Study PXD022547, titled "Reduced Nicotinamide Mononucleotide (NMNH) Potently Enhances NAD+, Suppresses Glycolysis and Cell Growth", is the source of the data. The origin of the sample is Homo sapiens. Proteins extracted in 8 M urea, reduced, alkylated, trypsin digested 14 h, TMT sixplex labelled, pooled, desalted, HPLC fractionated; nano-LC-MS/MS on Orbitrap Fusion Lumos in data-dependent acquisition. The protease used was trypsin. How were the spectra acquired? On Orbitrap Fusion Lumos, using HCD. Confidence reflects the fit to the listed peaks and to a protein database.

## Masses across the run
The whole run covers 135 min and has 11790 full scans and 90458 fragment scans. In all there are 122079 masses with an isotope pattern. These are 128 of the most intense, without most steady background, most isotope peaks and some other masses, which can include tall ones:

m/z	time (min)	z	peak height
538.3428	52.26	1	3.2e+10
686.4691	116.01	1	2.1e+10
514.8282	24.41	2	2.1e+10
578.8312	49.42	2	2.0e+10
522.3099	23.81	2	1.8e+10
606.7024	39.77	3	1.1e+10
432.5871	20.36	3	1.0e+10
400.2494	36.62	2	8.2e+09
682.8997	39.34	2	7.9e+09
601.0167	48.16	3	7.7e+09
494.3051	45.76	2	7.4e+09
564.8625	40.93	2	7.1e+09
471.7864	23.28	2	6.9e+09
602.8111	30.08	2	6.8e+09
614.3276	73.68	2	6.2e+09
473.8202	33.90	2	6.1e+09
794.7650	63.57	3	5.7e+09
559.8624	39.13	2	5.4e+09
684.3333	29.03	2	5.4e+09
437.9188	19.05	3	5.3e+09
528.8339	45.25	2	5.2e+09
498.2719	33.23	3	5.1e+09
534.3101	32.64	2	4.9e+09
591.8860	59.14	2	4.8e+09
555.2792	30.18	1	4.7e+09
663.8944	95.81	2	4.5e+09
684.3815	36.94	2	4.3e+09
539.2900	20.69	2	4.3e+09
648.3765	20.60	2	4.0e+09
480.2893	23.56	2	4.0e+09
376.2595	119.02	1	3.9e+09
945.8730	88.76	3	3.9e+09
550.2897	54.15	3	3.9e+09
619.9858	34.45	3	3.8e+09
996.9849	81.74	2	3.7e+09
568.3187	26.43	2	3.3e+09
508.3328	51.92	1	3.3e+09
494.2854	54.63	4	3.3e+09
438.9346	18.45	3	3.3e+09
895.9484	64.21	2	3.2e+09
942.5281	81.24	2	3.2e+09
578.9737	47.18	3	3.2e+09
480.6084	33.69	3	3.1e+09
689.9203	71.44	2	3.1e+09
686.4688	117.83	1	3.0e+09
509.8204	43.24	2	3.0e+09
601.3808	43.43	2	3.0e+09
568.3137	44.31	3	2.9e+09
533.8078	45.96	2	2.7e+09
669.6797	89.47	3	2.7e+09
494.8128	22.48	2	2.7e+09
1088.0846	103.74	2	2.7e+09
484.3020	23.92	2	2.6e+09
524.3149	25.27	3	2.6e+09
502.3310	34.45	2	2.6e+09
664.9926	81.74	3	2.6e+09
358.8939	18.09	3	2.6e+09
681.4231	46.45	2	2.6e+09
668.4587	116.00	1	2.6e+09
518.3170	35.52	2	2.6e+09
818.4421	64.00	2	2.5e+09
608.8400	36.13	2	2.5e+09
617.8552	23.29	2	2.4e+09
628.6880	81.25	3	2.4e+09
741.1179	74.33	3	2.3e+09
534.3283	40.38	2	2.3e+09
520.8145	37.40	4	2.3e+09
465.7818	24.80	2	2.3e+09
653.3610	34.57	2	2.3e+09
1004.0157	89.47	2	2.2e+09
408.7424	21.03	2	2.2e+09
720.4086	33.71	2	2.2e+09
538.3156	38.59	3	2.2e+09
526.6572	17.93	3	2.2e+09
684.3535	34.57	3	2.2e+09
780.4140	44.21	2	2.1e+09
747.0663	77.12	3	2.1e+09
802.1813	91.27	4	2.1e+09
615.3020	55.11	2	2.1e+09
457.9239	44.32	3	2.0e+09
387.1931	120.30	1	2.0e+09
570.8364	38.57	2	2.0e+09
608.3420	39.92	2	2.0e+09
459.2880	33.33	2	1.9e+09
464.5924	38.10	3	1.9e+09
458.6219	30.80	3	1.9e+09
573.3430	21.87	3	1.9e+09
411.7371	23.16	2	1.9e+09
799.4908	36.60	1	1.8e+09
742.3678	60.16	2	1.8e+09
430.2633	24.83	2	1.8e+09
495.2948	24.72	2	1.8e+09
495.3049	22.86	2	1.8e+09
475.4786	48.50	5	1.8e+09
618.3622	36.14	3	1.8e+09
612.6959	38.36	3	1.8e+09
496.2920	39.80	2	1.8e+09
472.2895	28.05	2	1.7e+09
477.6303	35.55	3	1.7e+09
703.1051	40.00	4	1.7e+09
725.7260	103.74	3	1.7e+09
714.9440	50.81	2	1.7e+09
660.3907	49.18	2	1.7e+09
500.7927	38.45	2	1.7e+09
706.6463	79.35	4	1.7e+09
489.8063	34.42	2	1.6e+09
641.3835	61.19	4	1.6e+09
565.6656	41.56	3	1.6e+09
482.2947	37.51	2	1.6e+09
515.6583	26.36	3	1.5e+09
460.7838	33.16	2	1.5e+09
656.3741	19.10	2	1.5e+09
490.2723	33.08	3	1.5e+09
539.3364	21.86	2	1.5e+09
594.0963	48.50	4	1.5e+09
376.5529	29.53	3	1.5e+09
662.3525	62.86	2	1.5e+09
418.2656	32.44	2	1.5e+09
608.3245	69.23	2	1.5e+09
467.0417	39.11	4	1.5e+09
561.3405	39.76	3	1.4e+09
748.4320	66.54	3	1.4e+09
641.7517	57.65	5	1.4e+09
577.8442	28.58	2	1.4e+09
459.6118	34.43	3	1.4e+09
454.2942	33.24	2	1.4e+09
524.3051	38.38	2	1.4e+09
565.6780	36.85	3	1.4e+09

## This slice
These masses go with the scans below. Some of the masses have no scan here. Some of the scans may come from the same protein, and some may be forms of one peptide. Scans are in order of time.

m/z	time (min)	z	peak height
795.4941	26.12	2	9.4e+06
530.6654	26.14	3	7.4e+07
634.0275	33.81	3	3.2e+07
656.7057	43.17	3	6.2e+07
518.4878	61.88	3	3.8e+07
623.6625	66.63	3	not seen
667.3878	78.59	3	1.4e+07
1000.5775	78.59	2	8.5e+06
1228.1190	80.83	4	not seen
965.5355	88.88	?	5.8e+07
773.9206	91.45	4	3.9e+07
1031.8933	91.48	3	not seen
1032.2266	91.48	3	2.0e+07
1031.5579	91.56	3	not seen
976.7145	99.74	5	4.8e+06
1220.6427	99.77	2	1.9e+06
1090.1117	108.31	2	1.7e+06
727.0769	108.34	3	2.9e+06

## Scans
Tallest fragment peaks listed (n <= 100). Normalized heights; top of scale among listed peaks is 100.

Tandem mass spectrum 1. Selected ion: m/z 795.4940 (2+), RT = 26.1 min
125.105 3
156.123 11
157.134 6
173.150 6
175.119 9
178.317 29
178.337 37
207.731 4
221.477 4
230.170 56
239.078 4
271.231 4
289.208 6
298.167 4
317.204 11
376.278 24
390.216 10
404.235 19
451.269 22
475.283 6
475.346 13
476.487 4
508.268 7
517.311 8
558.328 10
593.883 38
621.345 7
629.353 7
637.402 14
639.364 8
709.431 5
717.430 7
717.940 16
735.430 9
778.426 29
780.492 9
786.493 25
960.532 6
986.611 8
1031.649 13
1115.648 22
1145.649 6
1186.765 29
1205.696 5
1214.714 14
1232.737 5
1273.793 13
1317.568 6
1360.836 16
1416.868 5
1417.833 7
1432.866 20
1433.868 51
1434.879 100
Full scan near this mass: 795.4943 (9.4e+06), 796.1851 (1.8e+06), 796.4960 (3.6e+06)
Peak labels:
mz,ion
376.278,y1 +K(tmt)
475.346,y2 +V
1186.765,y6
593.883,y6++
1273.793,y7 +S
637.402,y7++
317.204,b1 +(tmt)-S
404.235,b2 +S
629.353,b4 +PQ
986.611,b5 +K(tmt)
1115.648,b6 +E
558.328,b6++
1214.714,b7 +V
289.208,a1
786.493,precursor-H2O++
230.170,whole tag
Peptide candidates:
1. (tmt)-SSPQK(tmt)EVK(tmt): firm

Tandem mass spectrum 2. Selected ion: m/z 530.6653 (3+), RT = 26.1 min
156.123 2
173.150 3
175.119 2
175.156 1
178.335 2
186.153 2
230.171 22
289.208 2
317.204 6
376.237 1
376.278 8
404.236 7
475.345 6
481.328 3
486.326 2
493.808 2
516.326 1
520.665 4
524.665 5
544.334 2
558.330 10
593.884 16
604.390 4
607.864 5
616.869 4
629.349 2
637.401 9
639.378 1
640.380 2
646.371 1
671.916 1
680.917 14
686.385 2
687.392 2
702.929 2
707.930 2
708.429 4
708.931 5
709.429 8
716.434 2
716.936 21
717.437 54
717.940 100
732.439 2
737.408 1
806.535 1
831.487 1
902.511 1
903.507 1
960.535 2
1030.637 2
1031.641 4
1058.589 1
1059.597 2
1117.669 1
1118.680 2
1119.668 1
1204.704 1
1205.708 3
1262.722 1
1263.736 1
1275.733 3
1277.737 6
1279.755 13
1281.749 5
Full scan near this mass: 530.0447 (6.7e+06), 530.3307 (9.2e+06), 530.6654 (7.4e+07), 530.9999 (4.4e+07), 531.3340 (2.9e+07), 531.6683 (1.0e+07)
Same neutral mass as scan 1, in a different charge state and at about the same time. The peaks in common include that scan's b1, b2, b4, b6++, y1, y2, y6++ and y7++.
Peak labels:
mz,ion
376.278,y1 +K(tmt)
475.345,y2 +V
604.390,y3 +E
481.328,y4++ +K(tmt)
593.884,y6++ +PQ
637.401,y7++ +S
317.204,b1 +(tmt)-S
404.236,b2 +S
629.349,b4 +PQ
493.808,b5++ +K(tmt)
558.330,b6++ +E
607.864,b7++ +V
289.208,a1
376.237,a2
524.665,precursor-H2O+++
230.171,whole tag
Peptide candidates:
1. (tmt)-SSPQK(tmt)EVK(tmt): firm

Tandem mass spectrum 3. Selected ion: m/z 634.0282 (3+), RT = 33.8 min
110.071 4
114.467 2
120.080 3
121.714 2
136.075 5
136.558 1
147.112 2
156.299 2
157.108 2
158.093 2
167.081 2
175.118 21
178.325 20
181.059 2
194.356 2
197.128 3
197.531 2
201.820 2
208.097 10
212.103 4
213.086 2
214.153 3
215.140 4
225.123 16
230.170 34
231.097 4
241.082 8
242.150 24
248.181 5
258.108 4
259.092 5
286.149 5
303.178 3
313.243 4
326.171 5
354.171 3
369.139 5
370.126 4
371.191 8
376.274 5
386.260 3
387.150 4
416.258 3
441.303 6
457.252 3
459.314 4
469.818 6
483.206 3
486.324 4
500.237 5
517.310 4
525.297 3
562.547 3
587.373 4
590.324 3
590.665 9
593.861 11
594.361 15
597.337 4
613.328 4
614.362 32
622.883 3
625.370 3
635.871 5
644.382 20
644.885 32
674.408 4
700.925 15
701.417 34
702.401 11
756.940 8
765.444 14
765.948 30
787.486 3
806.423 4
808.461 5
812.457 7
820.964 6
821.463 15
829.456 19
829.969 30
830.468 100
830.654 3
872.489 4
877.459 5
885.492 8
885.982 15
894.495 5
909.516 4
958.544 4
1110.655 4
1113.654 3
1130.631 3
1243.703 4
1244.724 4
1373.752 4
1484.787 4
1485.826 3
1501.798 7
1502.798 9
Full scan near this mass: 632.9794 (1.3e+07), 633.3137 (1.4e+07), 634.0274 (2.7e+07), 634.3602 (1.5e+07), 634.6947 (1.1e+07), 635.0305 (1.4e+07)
Peak labels:
mz,ion
175.118,y1 +R
303.178,y2 +Q
416.258,y3 +L
517.310,y4 +T
614.362,y5 +P
829.456,y7 +QS
593.861,y8++ +K(tmt)
644.382,y9++ +T
700.925,y10++ +I
765.444,y11++ +E
829.969,y12++ +E
242.150,b2 +LQ
371.191,b3 +E
500.237,b4 +E
613.328,b5 +I
157.108,y1-H2O
158.093,y1-NH3
286.149,y2-NH3
597.337,y5-NH3
635.871,y9-NH3++
756.940,y11-NH3++
820.964,y12-H2O++
821.463,y12-NH3++
885.492,y13-NH3++
225.123,b2-NH3
354.171,b3-NH3
483.206,b4-NH3
214.153,a2
369.139,internal QEE-H2O
387.150,internal QEE
587.373,internal TK(tmt)Q
674.408,internal TK(tmt)QS
230.170,whole tag
594.361,y8++ isotope
Peptide candidates:
1. LQEEITK(tmt)QSPTLQR: firm

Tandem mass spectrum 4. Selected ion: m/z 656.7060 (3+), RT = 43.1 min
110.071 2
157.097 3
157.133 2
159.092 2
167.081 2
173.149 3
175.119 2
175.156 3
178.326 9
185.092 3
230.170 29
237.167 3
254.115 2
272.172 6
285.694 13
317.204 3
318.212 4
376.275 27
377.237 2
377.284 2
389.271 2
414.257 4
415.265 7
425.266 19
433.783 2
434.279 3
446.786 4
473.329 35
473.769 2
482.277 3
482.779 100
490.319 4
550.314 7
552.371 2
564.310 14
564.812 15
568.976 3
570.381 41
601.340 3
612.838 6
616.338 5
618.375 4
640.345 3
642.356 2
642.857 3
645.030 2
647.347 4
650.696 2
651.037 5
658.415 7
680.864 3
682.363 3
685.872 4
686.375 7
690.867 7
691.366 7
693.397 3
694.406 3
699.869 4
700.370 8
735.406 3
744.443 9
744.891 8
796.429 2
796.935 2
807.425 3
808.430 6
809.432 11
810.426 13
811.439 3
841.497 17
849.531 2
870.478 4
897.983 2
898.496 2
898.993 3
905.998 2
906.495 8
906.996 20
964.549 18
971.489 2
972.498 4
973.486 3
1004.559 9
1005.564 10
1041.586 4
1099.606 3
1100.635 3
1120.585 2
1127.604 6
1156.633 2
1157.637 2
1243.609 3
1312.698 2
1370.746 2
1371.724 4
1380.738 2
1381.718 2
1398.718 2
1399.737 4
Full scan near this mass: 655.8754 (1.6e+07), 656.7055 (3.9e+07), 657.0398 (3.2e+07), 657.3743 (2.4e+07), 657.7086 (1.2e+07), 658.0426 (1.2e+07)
Peak labels:
mz,ion
376.275,y1 +K(tmt)
473.329,y2 +P
237.167,y2++
570.381,y3 +P
285.694,y3++
744.443,y5 +SS
841.497,y6 +P
1004.559,y7 +Y
377.237,b1 +(tmt)-F
849.531,b3 +K(tmt)D
425.266,b3++
964.549,b4 +D
482.779,b4++
1127.604,b5 +Y
564.310,b5++
612.838,b6++ +P
1398.718,b8 +SS
699.869,b8++
552.371,y3-H2O
473.769,b4-H2O++
647.347,b7-H2O++
1381.718,b8-NH3
690.867,b8-H2O++
650.696,precursor-H2O+++
651.037,precursor-NH3+++
157.097,internal PS-CO
167.081,internal PS-H2O
185.092,internal PS
230.170,whole tag
564.812,b5++ isotope
691.366,b8-H2O++ isotope
1005.564,y7 isotope
Peptide candidates:
1. (tmt)-FK(tmt)DDYPSSPPK(tmt): firm

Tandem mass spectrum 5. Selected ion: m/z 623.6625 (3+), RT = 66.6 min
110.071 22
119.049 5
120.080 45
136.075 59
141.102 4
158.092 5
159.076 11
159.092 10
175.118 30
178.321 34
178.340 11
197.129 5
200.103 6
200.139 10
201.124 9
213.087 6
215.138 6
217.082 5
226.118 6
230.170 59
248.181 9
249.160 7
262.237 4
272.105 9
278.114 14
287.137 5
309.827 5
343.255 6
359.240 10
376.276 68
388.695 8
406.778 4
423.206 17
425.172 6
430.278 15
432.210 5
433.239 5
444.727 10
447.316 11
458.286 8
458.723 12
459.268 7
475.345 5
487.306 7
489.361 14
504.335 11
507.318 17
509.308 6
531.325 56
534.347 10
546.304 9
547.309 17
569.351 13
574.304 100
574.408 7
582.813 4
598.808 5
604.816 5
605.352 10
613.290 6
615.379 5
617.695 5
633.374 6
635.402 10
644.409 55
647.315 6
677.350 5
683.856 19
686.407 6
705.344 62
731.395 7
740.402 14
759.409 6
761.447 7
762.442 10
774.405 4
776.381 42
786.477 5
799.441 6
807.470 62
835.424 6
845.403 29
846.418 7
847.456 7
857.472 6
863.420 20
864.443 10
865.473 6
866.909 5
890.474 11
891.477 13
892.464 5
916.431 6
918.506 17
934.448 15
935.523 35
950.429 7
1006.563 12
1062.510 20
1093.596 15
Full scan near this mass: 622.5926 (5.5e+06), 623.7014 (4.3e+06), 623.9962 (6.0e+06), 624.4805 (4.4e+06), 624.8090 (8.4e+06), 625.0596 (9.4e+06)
Peak labels:
mz,ion
175.118,y1 +R
359.240,y3 +AL
430.278,y4 +A
531.325,y5 +T
644.409,y6 +I
807.470,y7 +Y
935.523,y8 +Q
1006.563,y9 +A
1093.596,y10 +S
547.309,y10++
582.813,y11++ +A
574.304,b4
705.344,b5 +M
776.381,b6 +A
863.420,b7 +S
934.448,b8 +A
1062.510,b9 +Q
158.092,y1-NH3
918.506,y8-NH3
459.268,y8-H2O++
845.403,b7-H2O
916.431,b8-H2O
677.350,a5
159.076,internal AS
197.129,internal IT-H2O
200.103,internal AQ
215.138,internal IT
287.137,internal SAQ
136.075,Y immonium
230.170,whole tag
Peptide candidates:
1. (tmt)-ASGEMASAQYITAALR: firm

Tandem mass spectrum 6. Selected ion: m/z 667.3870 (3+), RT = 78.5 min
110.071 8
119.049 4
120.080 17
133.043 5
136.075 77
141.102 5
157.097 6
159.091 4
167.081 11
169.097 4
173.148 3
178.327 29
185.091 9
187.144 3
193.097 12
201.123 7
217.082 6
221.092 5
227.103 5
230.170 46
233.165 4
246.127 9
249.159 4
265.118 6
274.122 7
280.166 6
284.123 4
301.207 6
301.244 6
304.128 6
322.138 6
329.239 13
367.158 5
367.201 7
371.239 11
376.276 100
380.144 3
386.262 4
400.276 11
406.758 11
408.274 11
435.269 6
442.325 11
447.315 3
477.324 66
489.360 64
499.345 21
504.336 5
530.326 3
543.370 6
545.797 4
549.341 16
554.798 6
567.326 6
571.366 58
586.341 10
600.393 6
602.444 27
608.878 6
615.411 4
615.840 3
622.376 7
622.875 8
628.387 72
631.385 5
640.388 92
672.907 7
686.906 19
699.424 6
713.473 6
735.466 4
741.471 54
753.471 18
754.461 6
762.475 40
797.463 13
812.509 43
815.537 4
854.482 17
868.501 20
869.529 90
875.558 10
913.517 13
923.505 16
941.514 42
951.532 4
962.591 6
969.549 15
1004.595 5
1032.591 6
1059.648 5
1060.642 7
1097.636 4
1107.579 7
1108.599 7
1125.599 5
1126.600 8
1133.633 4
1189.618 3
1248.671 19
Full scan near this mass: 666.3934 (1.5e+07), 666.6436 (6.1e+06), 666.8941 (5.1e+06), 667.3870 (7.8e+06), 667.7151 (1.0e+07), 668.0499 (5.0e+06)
Peak labels:
mz,ion
376.276,y1 +K(tmt)
489.360,y2 +L
602.444,y3 +L
762.475,y4 +C(cam)
875.558,y5 +L
962.591,y6 +S
1059.648,y7 +P
530.326,y7++
329.239,b1 +(tmt)-V
442.325,b2 +L
571.366,b3 +E
797.463,b5 +PE
854.482,b6 +G
941.514,b7 +S
1125.599,b9 +PS
923.505,b7-H2O
1107.579,b9-H2O
301.244,a1
543.370,a3
913.517,a7
284.123,internal PEG
133.043,C(cam) immonium
230.170,whole tag
1060.642,y7 isotope
Peptide candidates:
1. (tmt)-VLEPEGSPSLC(cam)LLK(tmt): firm

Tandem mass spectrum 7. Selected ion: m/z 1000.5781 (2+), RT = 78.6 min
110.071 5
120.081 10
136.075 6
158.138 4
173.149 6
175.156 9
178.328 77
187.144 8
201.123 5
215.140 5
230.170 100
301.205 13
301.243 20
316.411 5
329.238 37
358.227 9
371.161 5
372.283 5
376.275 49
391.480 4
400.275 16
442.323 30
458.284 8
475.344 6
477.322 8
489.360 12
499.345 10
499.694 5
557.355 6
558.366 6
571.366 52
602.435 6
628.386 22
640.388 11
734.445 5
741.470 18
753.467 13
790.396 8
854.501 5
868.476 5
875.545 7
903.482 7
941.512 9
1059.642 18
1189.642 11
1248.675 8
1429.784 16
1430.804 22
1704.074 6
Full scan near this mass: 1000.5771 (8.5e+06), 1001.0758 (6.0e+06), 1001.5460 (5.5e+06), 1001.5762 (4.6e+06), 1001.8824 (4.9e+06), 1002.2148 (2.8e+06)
Same neutral mass as scan 6, at another charge and at about the same time. The peaks in common include that scan's b1, b2, b3, b7, y1, y2 and y7.
Peak labels:
mz,ion
376.275,y1 +K(tmt)
489.360,y2 +L
1059.642,y7
1429.784,y11
329.238,b1 +(tmt)-V
442.323,b2 +L
571.366,b3 +E
941.512,b7
301.243,a1
230.170,whole tag
Peptide candidates:
1. (tmt)-VLEPEGSPSLC(cam)LLK(tmt): firm

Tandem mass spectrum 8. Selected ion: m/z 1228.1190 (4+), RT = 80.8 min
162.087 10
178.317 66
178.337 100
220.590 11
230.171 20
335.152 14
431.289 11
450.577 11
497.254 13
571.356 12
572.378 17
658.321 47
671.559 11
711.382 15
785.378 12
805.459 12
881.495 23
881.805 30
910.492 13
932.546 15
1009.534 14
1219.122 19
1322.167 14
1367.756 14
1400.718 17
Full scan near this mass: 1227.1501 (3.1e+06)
Peak labels:
mz,ion
497.254,y4
711.382,y6 +LT
881.495,y8 +AV
1009.534,y9 +Q
1400.718,y12 +YDL
932.546,b10++
1322.167,b17++
881.805,b17+++
230.171,whole tag
Peptide candidates:
1. (tmt)-SSPQK(tmt)EVK(tmt)YEPFSFADDIGSNNC(cam)GYYDLQAVLTHQGR picked at isotope +1: tentative

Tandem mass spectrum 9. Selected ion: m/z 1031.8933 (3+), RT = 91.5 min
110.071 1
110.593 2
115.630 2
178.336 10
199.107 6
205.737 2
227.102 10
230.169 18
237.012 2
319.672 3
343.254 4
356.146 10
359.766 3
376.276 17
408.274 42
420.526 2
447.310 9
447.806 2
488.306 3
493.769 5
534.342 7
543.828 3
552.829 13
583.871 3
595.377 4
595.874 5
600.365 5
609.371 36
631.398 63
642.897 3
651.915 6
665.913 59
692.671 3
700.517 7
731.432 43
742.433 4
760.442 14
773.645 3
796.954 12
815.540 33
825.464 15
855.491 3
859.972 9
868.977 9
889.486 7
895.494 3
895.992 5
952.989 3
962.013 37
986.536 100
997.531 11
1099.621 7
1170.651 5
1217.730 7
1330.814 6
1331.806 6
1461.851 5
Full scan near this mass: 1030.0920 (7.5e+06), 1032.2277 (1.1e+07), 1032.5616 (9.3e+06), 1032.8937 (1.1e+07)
Peak labels:
mz,ion
376.276,y1 +K(tmt)
447.310,y2 +A
534.342,y3 +S
631.398,y4 +P
760.442,y5 +E
889.486,y6 +E
986.536,y7 +P
493.769,y7++
1099.621,y8 +L
1170.651,y9 +A
343.254,b1 +(tmt)-I
700.517,b2 +K(tmt)
815.540,b3 +N(deam)
408.274,b3++
552.829,b6++ +GMT
1217.730,b7 +L
609.371,b7++
1330.814,b8 +L
665.913,b8++
1461.851,b9 +M
731.432,b9++
796.954,b10++ +M
825.464,b11++ +G
868.977,b12++ +S
962.013,b14++ +AD
997.531,b15++ +A
742.433,y5-H2O
543.828,b6-H2O++
600.365,b7-H2O++
859.972,b12-H2O++
895.494,b13-H2O++
895.992,b13-NH3++
199.107,internal PE-CO
227.102,internal PE
356.146,internal PEE
230.169,whole tag
1331.806,b8 isotope
Peptide candidates:
1. (tmt)-IK(tmt)N(deam)GMTLLMMGSADALPEEPSAK(tmt) picked at isotope +1: good

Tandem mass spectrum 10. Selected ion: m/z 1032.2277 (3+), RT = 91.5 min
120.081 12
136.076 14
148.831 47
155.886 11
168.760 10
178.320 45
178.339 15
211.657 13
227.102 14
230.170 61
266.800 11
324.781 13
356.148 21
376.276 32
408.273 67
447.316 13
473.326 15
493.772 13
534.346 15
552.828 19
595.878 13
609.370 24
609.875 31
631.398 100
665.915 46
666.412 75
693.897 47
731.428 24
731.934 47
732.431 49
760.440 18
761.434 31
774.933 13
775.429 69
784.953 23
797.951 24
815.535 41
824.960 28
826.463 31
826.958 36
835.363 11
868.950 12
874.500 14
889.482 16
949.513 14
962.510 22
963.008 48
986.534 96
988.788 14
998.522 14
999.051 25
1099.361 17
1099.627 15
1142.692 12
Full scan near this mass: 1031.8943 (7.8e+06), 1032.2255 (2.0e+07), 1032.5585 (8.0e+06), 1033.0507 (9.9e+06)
Peak labels:
mz,ion
376.276,y1 +K(tmt)
447.316,y2 +A
534.346,y3 +S
631.398,y4 +P
760.440,y5 +E
889.482,y6 +E
986.534,y7 +P
493.772,y7++
1099.627,y8 +L
815.535,b3 +(tmt)-IK(tmt)N(deam)
408.273,b3++
552.828,b6++ +GMT
609.370,b7++ +L
665.915,b8++ +L
731.428,b9++ +M
356.148,internal PEE
230.170,whole tag
609.875,b7++ isotope
666.412,b8++ isotope
731.934,b9++ isotope
732.431,b9++ 2nd isotope
Peptide candidates:
1. (tmt)-IK(tmt)N(deam)GMTLLMMGSADALPEEPSAK(tmt) picked at isotope +2: good

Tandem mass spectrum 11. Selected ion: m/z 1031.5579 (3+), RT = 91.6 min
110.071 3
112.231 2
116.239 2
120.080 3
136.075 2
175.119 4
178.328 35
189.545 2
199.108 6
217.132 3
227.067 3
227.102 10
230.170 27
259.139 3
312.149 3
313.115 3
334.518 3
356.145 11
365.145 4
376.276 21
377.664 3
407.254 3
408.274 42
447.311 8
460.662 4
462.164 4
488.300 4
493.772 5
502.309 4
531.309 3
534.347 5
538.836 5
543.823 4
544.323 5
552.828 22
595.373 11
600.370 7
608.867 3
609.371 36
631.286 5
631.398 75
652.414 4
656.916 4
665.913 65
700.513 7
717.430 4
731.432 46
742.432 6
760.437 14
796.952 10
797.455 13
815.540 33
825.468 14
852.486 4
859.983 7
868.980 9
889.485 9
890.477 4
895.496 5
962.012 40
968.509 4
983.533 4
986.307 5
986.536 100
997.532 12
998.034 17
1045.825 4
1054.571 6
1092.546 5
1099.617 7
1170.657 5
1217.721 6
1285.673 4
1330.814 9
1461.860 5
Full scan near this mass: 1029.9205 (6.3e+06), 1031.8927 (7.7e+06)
Peak labels:
mz,ion
376.276,y1 +K(tmt)
447.311,y2 +A
534.347,y3 +S
631.398,y4 +P
760.437,y5 +E
889.485,y6 +E
986.536,y7 +P
493.772,y7++
1099.617,y8 +L
1170.657,y9 +A
1285.673,y10 +D
700.513,b2 +(tmt)-IK(tmt)
815.540,b3 +N(deam)
408.274,b3++
502.309,b5++ +GM
552.828,b6++ +T
609.371,b7++ +L
1330.814,b8 +L
665.913,b8++
1461.860,b9 +M
731.432,b9++
796.952,b10++ +M
825.468,b11++ +G
868.980,b12++ +S
962.012,b14++ +AD
997.532,b15++ +A
742.432,y5-H2O
543.823,b6-H2O++
600.370,b7-H2O++
859.983,b12-H2O++
895.496,b13-H2O++
199.108,internal PE-CO
227.102,internal PE
356.145,internal PEE
230.170,whole tag
797.455,b10++ isotope
998.034,b15++ isotope
Peptide candidates:
1. (tmt)-IK(tmt)N(deam)GMTLLMMGSADALPEEPSAK(tmt): firm

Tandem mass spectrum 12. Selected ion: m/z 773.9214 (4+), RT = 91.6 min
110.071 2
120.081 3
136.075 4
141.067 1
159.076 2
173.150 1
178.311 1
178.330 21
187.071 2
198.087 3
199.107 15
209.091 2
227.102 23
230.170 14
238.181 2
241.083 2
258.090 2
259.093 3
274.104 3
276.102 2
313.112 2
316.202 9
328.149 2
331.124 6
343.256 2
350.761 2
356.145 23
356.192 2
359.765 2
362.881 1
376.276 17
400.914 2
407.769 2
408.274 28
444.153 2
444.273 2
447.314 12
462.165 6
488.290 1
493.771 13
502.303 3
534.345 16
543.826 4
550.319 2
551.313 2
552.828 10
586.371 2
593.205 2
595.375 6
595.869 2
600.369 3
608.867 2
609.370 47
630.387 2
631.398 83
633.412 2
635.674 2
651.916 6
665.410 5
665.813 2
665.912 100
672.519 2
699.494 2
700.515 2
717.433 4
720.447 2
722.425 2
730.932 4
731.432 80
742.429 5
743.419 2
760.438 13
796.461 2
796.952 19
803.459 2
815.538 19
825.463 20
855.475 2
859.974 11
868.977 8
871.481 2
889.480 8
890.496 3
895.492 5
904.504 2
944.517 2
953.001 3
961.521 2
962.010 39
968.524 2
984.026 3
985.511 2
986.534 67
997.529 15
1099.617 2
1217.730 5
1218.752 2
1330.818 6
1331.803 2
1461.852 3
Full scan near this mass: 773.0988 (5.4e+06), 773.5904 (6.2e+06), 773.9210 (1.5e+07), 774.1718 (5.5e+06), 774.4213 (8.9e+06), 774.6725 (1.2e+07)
The same neutral mass as scan 11, at another charge and at about the same time. The peaks in common include that scan's y2, y3, y4, y5, y6, y7, y7++ and y8.
Peak labels:
mz,ion
376.276,y1 +K(tmt)
447.314,y2 +A
534.345,y3 +S
631.398,y4 +P
316.202,y4++
760.438,y5 +E
889.480,y6 +E
986.534,y7 +P
493.771,y7++
1099.617,y8 +L
343.256,b1 +(tmt)-I
700.515,b2 +K(tmt)
350.761,b2++
815.538,b3 +N(deam)
408.274,b3++
502.303,b5++ +GM
552.828,b6++ +T
1217.730,b7 +L
609.370,b7++
1330.818,b8 +L
665.912,b8++
1461.852,b9 +M
731.432,b9++
796.952,b10++ +M
825.463,b11++ +G
868.977,b12++ +S
904.504,b13++ +A
962.010,b14++ +D
997.529,b15++ +A
742.429,y5-H2O
743.419,y5-NH3
968.524,y7-H2O
543.826,b6-H2O++
600.369,b7-H2O++
722.425,b9-H2O++
859.974,b12-H2O++
895.492,b13-H2O++
953.001,b14-H2O++
672.519,a2
141.067,internal SA-H2O
159.076,internal SA
187.071,internal AD
199.107,internal PE-CO
209.091,internal PE-H2O
227.102,internal PE
241.083,internal EE-H2O
258.090,internal MGS-H2O
259.093,internal EE
274.104,internal SAD
276.102,internal MGS
331.124,internal GSAD
356.145,internal PEE
230.170,whole tag
Peptide candidates:
1. (tmt)-IK(tmt)N(deam)GMTLLMMGSADALPEEPSAK(tmt): firm

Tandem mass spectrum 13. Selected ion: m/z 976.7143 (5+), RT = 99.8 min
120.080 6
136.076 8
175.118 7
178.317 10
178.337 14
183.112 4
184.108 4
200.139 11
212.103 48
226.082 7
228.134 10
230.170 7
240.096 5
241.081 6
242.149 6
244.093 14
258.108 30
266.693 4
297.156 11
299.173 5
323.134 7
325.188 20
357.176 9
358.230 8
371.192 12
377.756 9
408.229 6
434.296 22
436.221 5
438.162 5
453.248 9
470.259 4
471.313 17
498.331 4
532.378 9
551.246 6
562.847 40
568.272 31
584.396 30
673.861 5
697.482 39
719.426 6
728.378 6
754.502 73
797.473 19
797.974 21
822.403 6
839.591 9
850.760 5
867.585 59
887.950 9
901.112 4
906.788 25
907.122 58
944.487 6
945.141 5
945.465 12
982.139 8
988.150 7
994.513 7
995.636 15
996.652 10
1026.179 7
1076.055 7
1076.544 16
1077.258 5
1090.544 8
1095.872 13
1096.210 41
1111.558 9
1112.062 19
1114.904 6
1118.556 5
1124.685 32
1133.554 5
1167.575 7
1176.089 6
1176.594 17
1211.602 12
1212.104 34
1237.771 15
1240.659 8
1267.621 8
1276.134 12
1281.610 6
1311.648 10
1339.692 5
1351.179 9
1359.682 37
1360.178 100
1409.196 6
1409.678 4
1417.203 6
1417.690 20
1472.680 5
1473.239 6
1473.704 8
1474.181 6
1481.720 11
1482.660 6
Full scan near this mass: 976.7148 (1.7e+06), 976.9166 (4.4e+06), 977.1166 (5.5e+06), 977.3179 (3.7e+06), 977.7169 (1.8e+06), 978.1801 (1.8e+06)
Peak labels:
mz,ion
175.118,y1 +R
532.378,y2 +K(tmt)
266.693,y2++
887.950,y11++
944.487,y12++ +I
1076.544,y14++ +YT
1112.062,y15++ +A
1176.594,y16++ +E
1212.104,y17++ +A
1276.134,y18++ +Q
1311.648,y19++ +A
1360.178,y20++ +P
907.122,y20+++
1417.690,y21++ +D
945.465,y21+++
1481.720,y22++ +Q
988.150,y22+++
1096.210,y25+++ +PNI
358.230,b1 +(tmt)-Q
471.313,b2 +I
584.396,b3 +L
697.482,b4 +L
754.502,b5 +G
867.585,b6 +I
995.636,b7 +Q
1124.685,b8 +E
1237.771,b9 +L
1167.575,y16-H2O++
1267.621,y18-NH3++
1351.179,y20-H2O++
1409.196,y21-NH3++
839.591,a6
184.108,internal PN-CO
200.139,internal LN-CO
212.103,internal PN
226.082,internal NE-H2O
228.134,internal LN
240.096,internal QE-H2O
242.149,internal IQ
244.093,internal NE
258.108,internal QE
297.156,internal PAQ
299.173,internal GIQ
325.188,internal PNI
357.176,internal LNE
371.192,internal IQE
453.248,internal PNIQ
470.259,internal ELLN
568.272,internal PNIQD
136.076,Y immonium
230.170,whole tag
Peptide candidates:
1. (tmt)-QILLGIQELLNEPNIQDPAQAEAYTIYC(cam)QN(deam)RVEYEK(tmt)R: fair
2. (tmt)-QILLGIQELLNEPNIQDPAQAEAYTIYC(cam)Q(deam)NRVEYEK(tmt)R: speculative
Too few site-determining ions to place the modification firmly.

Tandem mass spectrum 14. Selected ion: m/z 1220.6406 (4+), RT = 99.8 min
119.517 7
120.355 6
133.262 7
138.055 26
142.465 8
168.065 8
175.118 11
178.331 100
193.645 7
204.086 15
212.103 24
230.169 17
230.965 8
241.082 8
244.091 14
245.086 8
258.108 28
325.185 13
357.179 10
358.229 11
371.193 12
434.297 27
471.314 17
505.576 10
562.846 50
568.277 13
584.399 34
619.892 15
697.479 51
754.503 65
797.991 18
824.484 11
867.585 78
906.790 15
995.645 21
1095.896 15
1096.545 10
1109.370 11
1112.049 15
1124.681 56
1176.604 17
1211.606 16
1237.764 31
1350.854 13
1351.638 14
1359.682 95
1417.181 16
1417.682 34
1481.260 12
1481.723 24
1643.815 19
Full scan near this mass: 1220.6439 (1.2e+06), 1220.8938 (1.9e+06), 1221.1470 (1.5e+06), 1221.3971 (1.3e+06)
Peak labels:
mz,ion
175.118,y1 +R
824.484,y4 +YEK(tmt)
1211.606,y17++
1359.682,y20++ +PAQ
906.790,y20+++
1417.181,y21++ +D
358.229,b1 +(tmt)-Q
471.314,b2 +I
584.399,b3 +L
697.479,b4 +L
754.503,b5 +G
867.585,b6 +I
995.645,b7 +Q
1124.681,b8 +E
1237.764,b9 +L
1350.854,b10 +L
212.103,internal PN
244.091,internal NE
258.108,internal QE
325.185,internal PNI
357.179,internal LNE
371.193,internal IQE
230.169,whole tag
1417.682,y21++ isotope
Peptide candidates:
1. (tmt)-QILLGIQELLNEPNIQDPAQAEAYTIYC(cam)QNRVEYEK(tmt)R picked at isotope +1: tentative
2. (tmt)-QILLGIQELLNEPN(deam)IQDPAQAEAYTIYC(cam)QNRVEYEK(tmt)R: speculative
3. (tmt)-QILLGIQELLNEPNIQ(deam)DPAQAEAYTIYC(cam)QNRVEYEK(tmt)R: speculative
4. (tmt)-QILLGIQELLN(deam)EPNIQDPAQAEAYTIYC(cam)QNRVEYEK(tmt)R: speculative
Either deamidation, or the instrument picked a heavier isotope.

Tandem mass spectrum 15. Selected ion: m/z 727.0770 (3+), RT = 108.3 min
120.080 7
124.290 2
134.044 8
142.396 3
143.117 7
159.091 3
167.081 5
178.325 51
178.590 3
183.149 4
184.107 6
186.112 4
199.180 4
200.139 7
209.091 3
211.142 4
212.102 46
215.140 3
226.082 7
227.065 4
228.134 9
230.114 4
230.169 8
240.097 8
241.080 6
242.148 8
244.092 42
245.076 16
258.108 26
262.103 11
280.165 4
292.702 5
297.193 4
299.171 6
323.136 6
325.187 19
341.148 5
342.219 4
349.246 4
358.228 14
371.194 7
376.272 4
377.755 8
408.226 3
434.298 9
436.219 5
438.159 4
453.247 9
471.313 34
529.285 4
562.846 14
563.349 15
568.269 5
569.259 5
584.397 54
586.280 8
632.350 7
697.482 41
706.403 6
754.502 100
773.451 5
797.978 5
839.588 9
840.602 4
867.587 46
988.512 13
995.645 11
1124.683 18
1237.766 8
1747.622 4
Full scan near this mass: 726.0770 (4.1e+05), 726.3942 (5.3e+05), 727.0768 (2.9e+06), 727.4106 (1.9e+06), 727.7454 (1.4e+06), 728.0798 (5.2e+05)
Peak labels:
mz,ion
134.044,y1 +D
262.103,y2 +Q
586.280,y5 +PNI
358.228,b1 +(tmt)-Q
471.313,b2 +I
584.397,b3 +L
697.482,b4 +L
754.502,b5 +G
867.587,b6 +I
995.645,b7 +Q
1124.683,b8 +E
1237.766,b9 +L
244.092,y2-H2O
245.076,y2-NH3
568.269,y5-H2O
569.259,y5-NH3
839.588,a6
184.107,internal PN-CO
200.139,internal LN-CO
212.102,internal PN
228.134,internal LN
230.114,internal QE-CO
240.097,internal QE-H2O
242.148,internal IQ
258.108,internal QE
299.171,internal GIQ
323.136,internal NEP-H2O
325.187,internal PNI
341.148,internal NEP
371.194,internal IQE
453.247,internal PNIQ
230.169,whole tag
Peptide candidates:
1. (tmt)-QILLGIQELLNEPNIQD: firm

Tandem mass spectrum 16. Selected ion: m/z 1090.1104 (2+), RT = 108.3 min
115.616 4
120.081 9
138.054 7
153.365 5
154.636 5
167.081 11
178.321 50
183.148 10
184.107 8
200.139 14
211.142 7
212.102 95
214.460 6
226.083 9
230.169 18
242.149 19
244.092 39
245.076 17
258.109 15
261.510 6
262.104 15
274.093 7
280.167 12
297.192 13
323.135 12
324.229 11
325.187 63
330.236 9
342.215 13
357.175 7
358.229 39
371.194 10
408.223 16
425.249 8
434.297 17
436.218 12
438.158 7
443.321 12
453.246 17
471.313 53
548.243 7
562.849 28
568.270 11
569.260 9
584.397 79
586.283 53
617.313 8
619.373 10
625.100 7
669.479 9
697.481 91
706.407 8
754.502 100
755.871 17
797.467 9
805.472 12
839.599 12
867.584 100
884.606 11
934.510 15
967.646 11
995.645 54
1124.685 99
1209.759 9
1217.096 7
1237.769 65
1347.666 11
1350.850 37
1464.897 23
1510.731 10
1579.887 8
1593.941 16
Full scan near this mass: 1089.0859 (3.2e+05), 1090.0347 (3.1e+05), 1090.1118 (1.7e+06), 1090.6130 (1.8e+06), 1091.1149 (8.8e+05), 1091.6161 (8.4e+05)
Same neutral mass as scan 15, in a different charge state and at about the same time. Recurring here: scan 15's b4, b5, b6, b7, b8, b9, y2 and y5.
Peak labels:
mz,ion
262.104,y2 +QD
586.283,y5 +PNI
358.229,b1 +(tmt)-Q
471.313,b2 +I
584.397,b3 +L
697.481,b4 +L
754.502,b5 +G
867.584,b6 +I
995.645,b7 +Q
1124.685,b8 +E
1237.769,b9 +L
1350.850,b10 +L
1464.897,b11 +N
1593.941,b12 +E
244.092,y2-H2O
245.076,y2-NH3
357.175,y3-H2O
568.270,y5-H2O
569.260,y5-NH3
330.236,a1
443.321,a2
967.646,a7
184.107,internal PN-CO
212.102,internal PN
242.149,internal IQ
258.109,internal QE
325.187,internal PNI
371.194,internal IQE
453.246,internal PNIQ
230.169,whole tag
Peptide candidates:
1. (tmt)-QILLGIQELLNEPNIQD: firm

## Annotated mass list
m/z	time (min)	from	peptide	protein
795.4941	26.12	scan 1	(tmt)-SSPQK(tmt)EVK(tmt)	USP14
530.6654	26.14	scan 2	(tmt)-SSPQK(tmt)EVK(tmt)	USP14
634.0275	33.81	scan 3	LQEEITK(tmt)QSPTLQR	USP14
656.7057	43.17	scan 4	(tmt)-FK(tmt)DDYPSSPPK(tmt)	UBE2I
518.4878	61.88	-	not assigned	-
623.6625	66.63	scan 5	(tmt)-ASGEMASAQYITAALR	USP14
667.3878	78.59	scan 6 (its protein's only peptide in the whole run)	(tmt)-VLEPEGSPSLC(cam)LLK(tmt)	MALT1 (rests on one peptide)
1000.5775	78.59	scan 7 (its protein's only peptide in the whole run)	(tmt)-VLEPEGSPSLC(cam)LLK(tmt)	MALT1 (rests on one peptide)
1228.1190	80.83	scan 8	(tmt)-SSPQK(tmt)EVK(tmt)YEPFSFADDIGSNNC(cam)GYYDLQAVLTHQGR picked at isotope +1 (uncertain)	USP14, if the peptide is right
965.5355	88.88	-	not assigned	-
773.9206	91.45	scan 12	(tmt)-IK(tmt)N(deam)GMTLLMMGSADALPEEPSAK(tmt)	USP14
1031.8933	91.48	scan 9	(tmt)-IK(tmt)N(deam)GMTLLMMGSADALPEEPSAK(tmt) picked at isotope +1	USP14
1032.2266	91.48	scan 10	(tmt)-IK(tmt)N(deam)GMTLLMMGSADALPEEPSAK(tmt) picked at isotope +2	USP14
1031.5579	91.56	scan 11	(tmt)-IK(tmt)N(deam)GMTLLMMGSADALPEEPSAK(tmt)	USP14
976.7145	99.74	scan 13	(tmt)-QILLGIQELLNEPNIQDPAQAEAYTIYC(cam)QN(deam)RVEYEK(tmt)R (site uncertain)	UBE2I
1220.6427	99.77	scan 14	(tmt)-QILLGIQELLNEPNIQDPAQAEAYTIYC(cam)QNRVEYEK(tmt)R picked at isotope +1 (uncertain)	UBE2I
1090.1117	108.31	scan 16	(tmt)-QILLGIQELLNEPNIQD	UBE2I
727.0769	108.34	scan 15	(tmt)-QILLGIQELLNEPNIQD	UBE2I

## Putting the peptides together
- Scans 1, 2, 3, 5, 9, 10, 11 and 12: 4 peptides of Ubiquitin carboxyl-terminal hydrolase 14 (USP14, P54578). These scans cover residues 63-85, 142-157, 294-307 and 393-400 of its 494 residues. Scan 8 may belong here too.
- Scans 4, 13, 14, 15 and 16: 3 peptides of SUMO-conjugating enzyme UBC9 (UBE2I, P63279). These scans cover residues 64-74 and 111-147 of its 158 residues.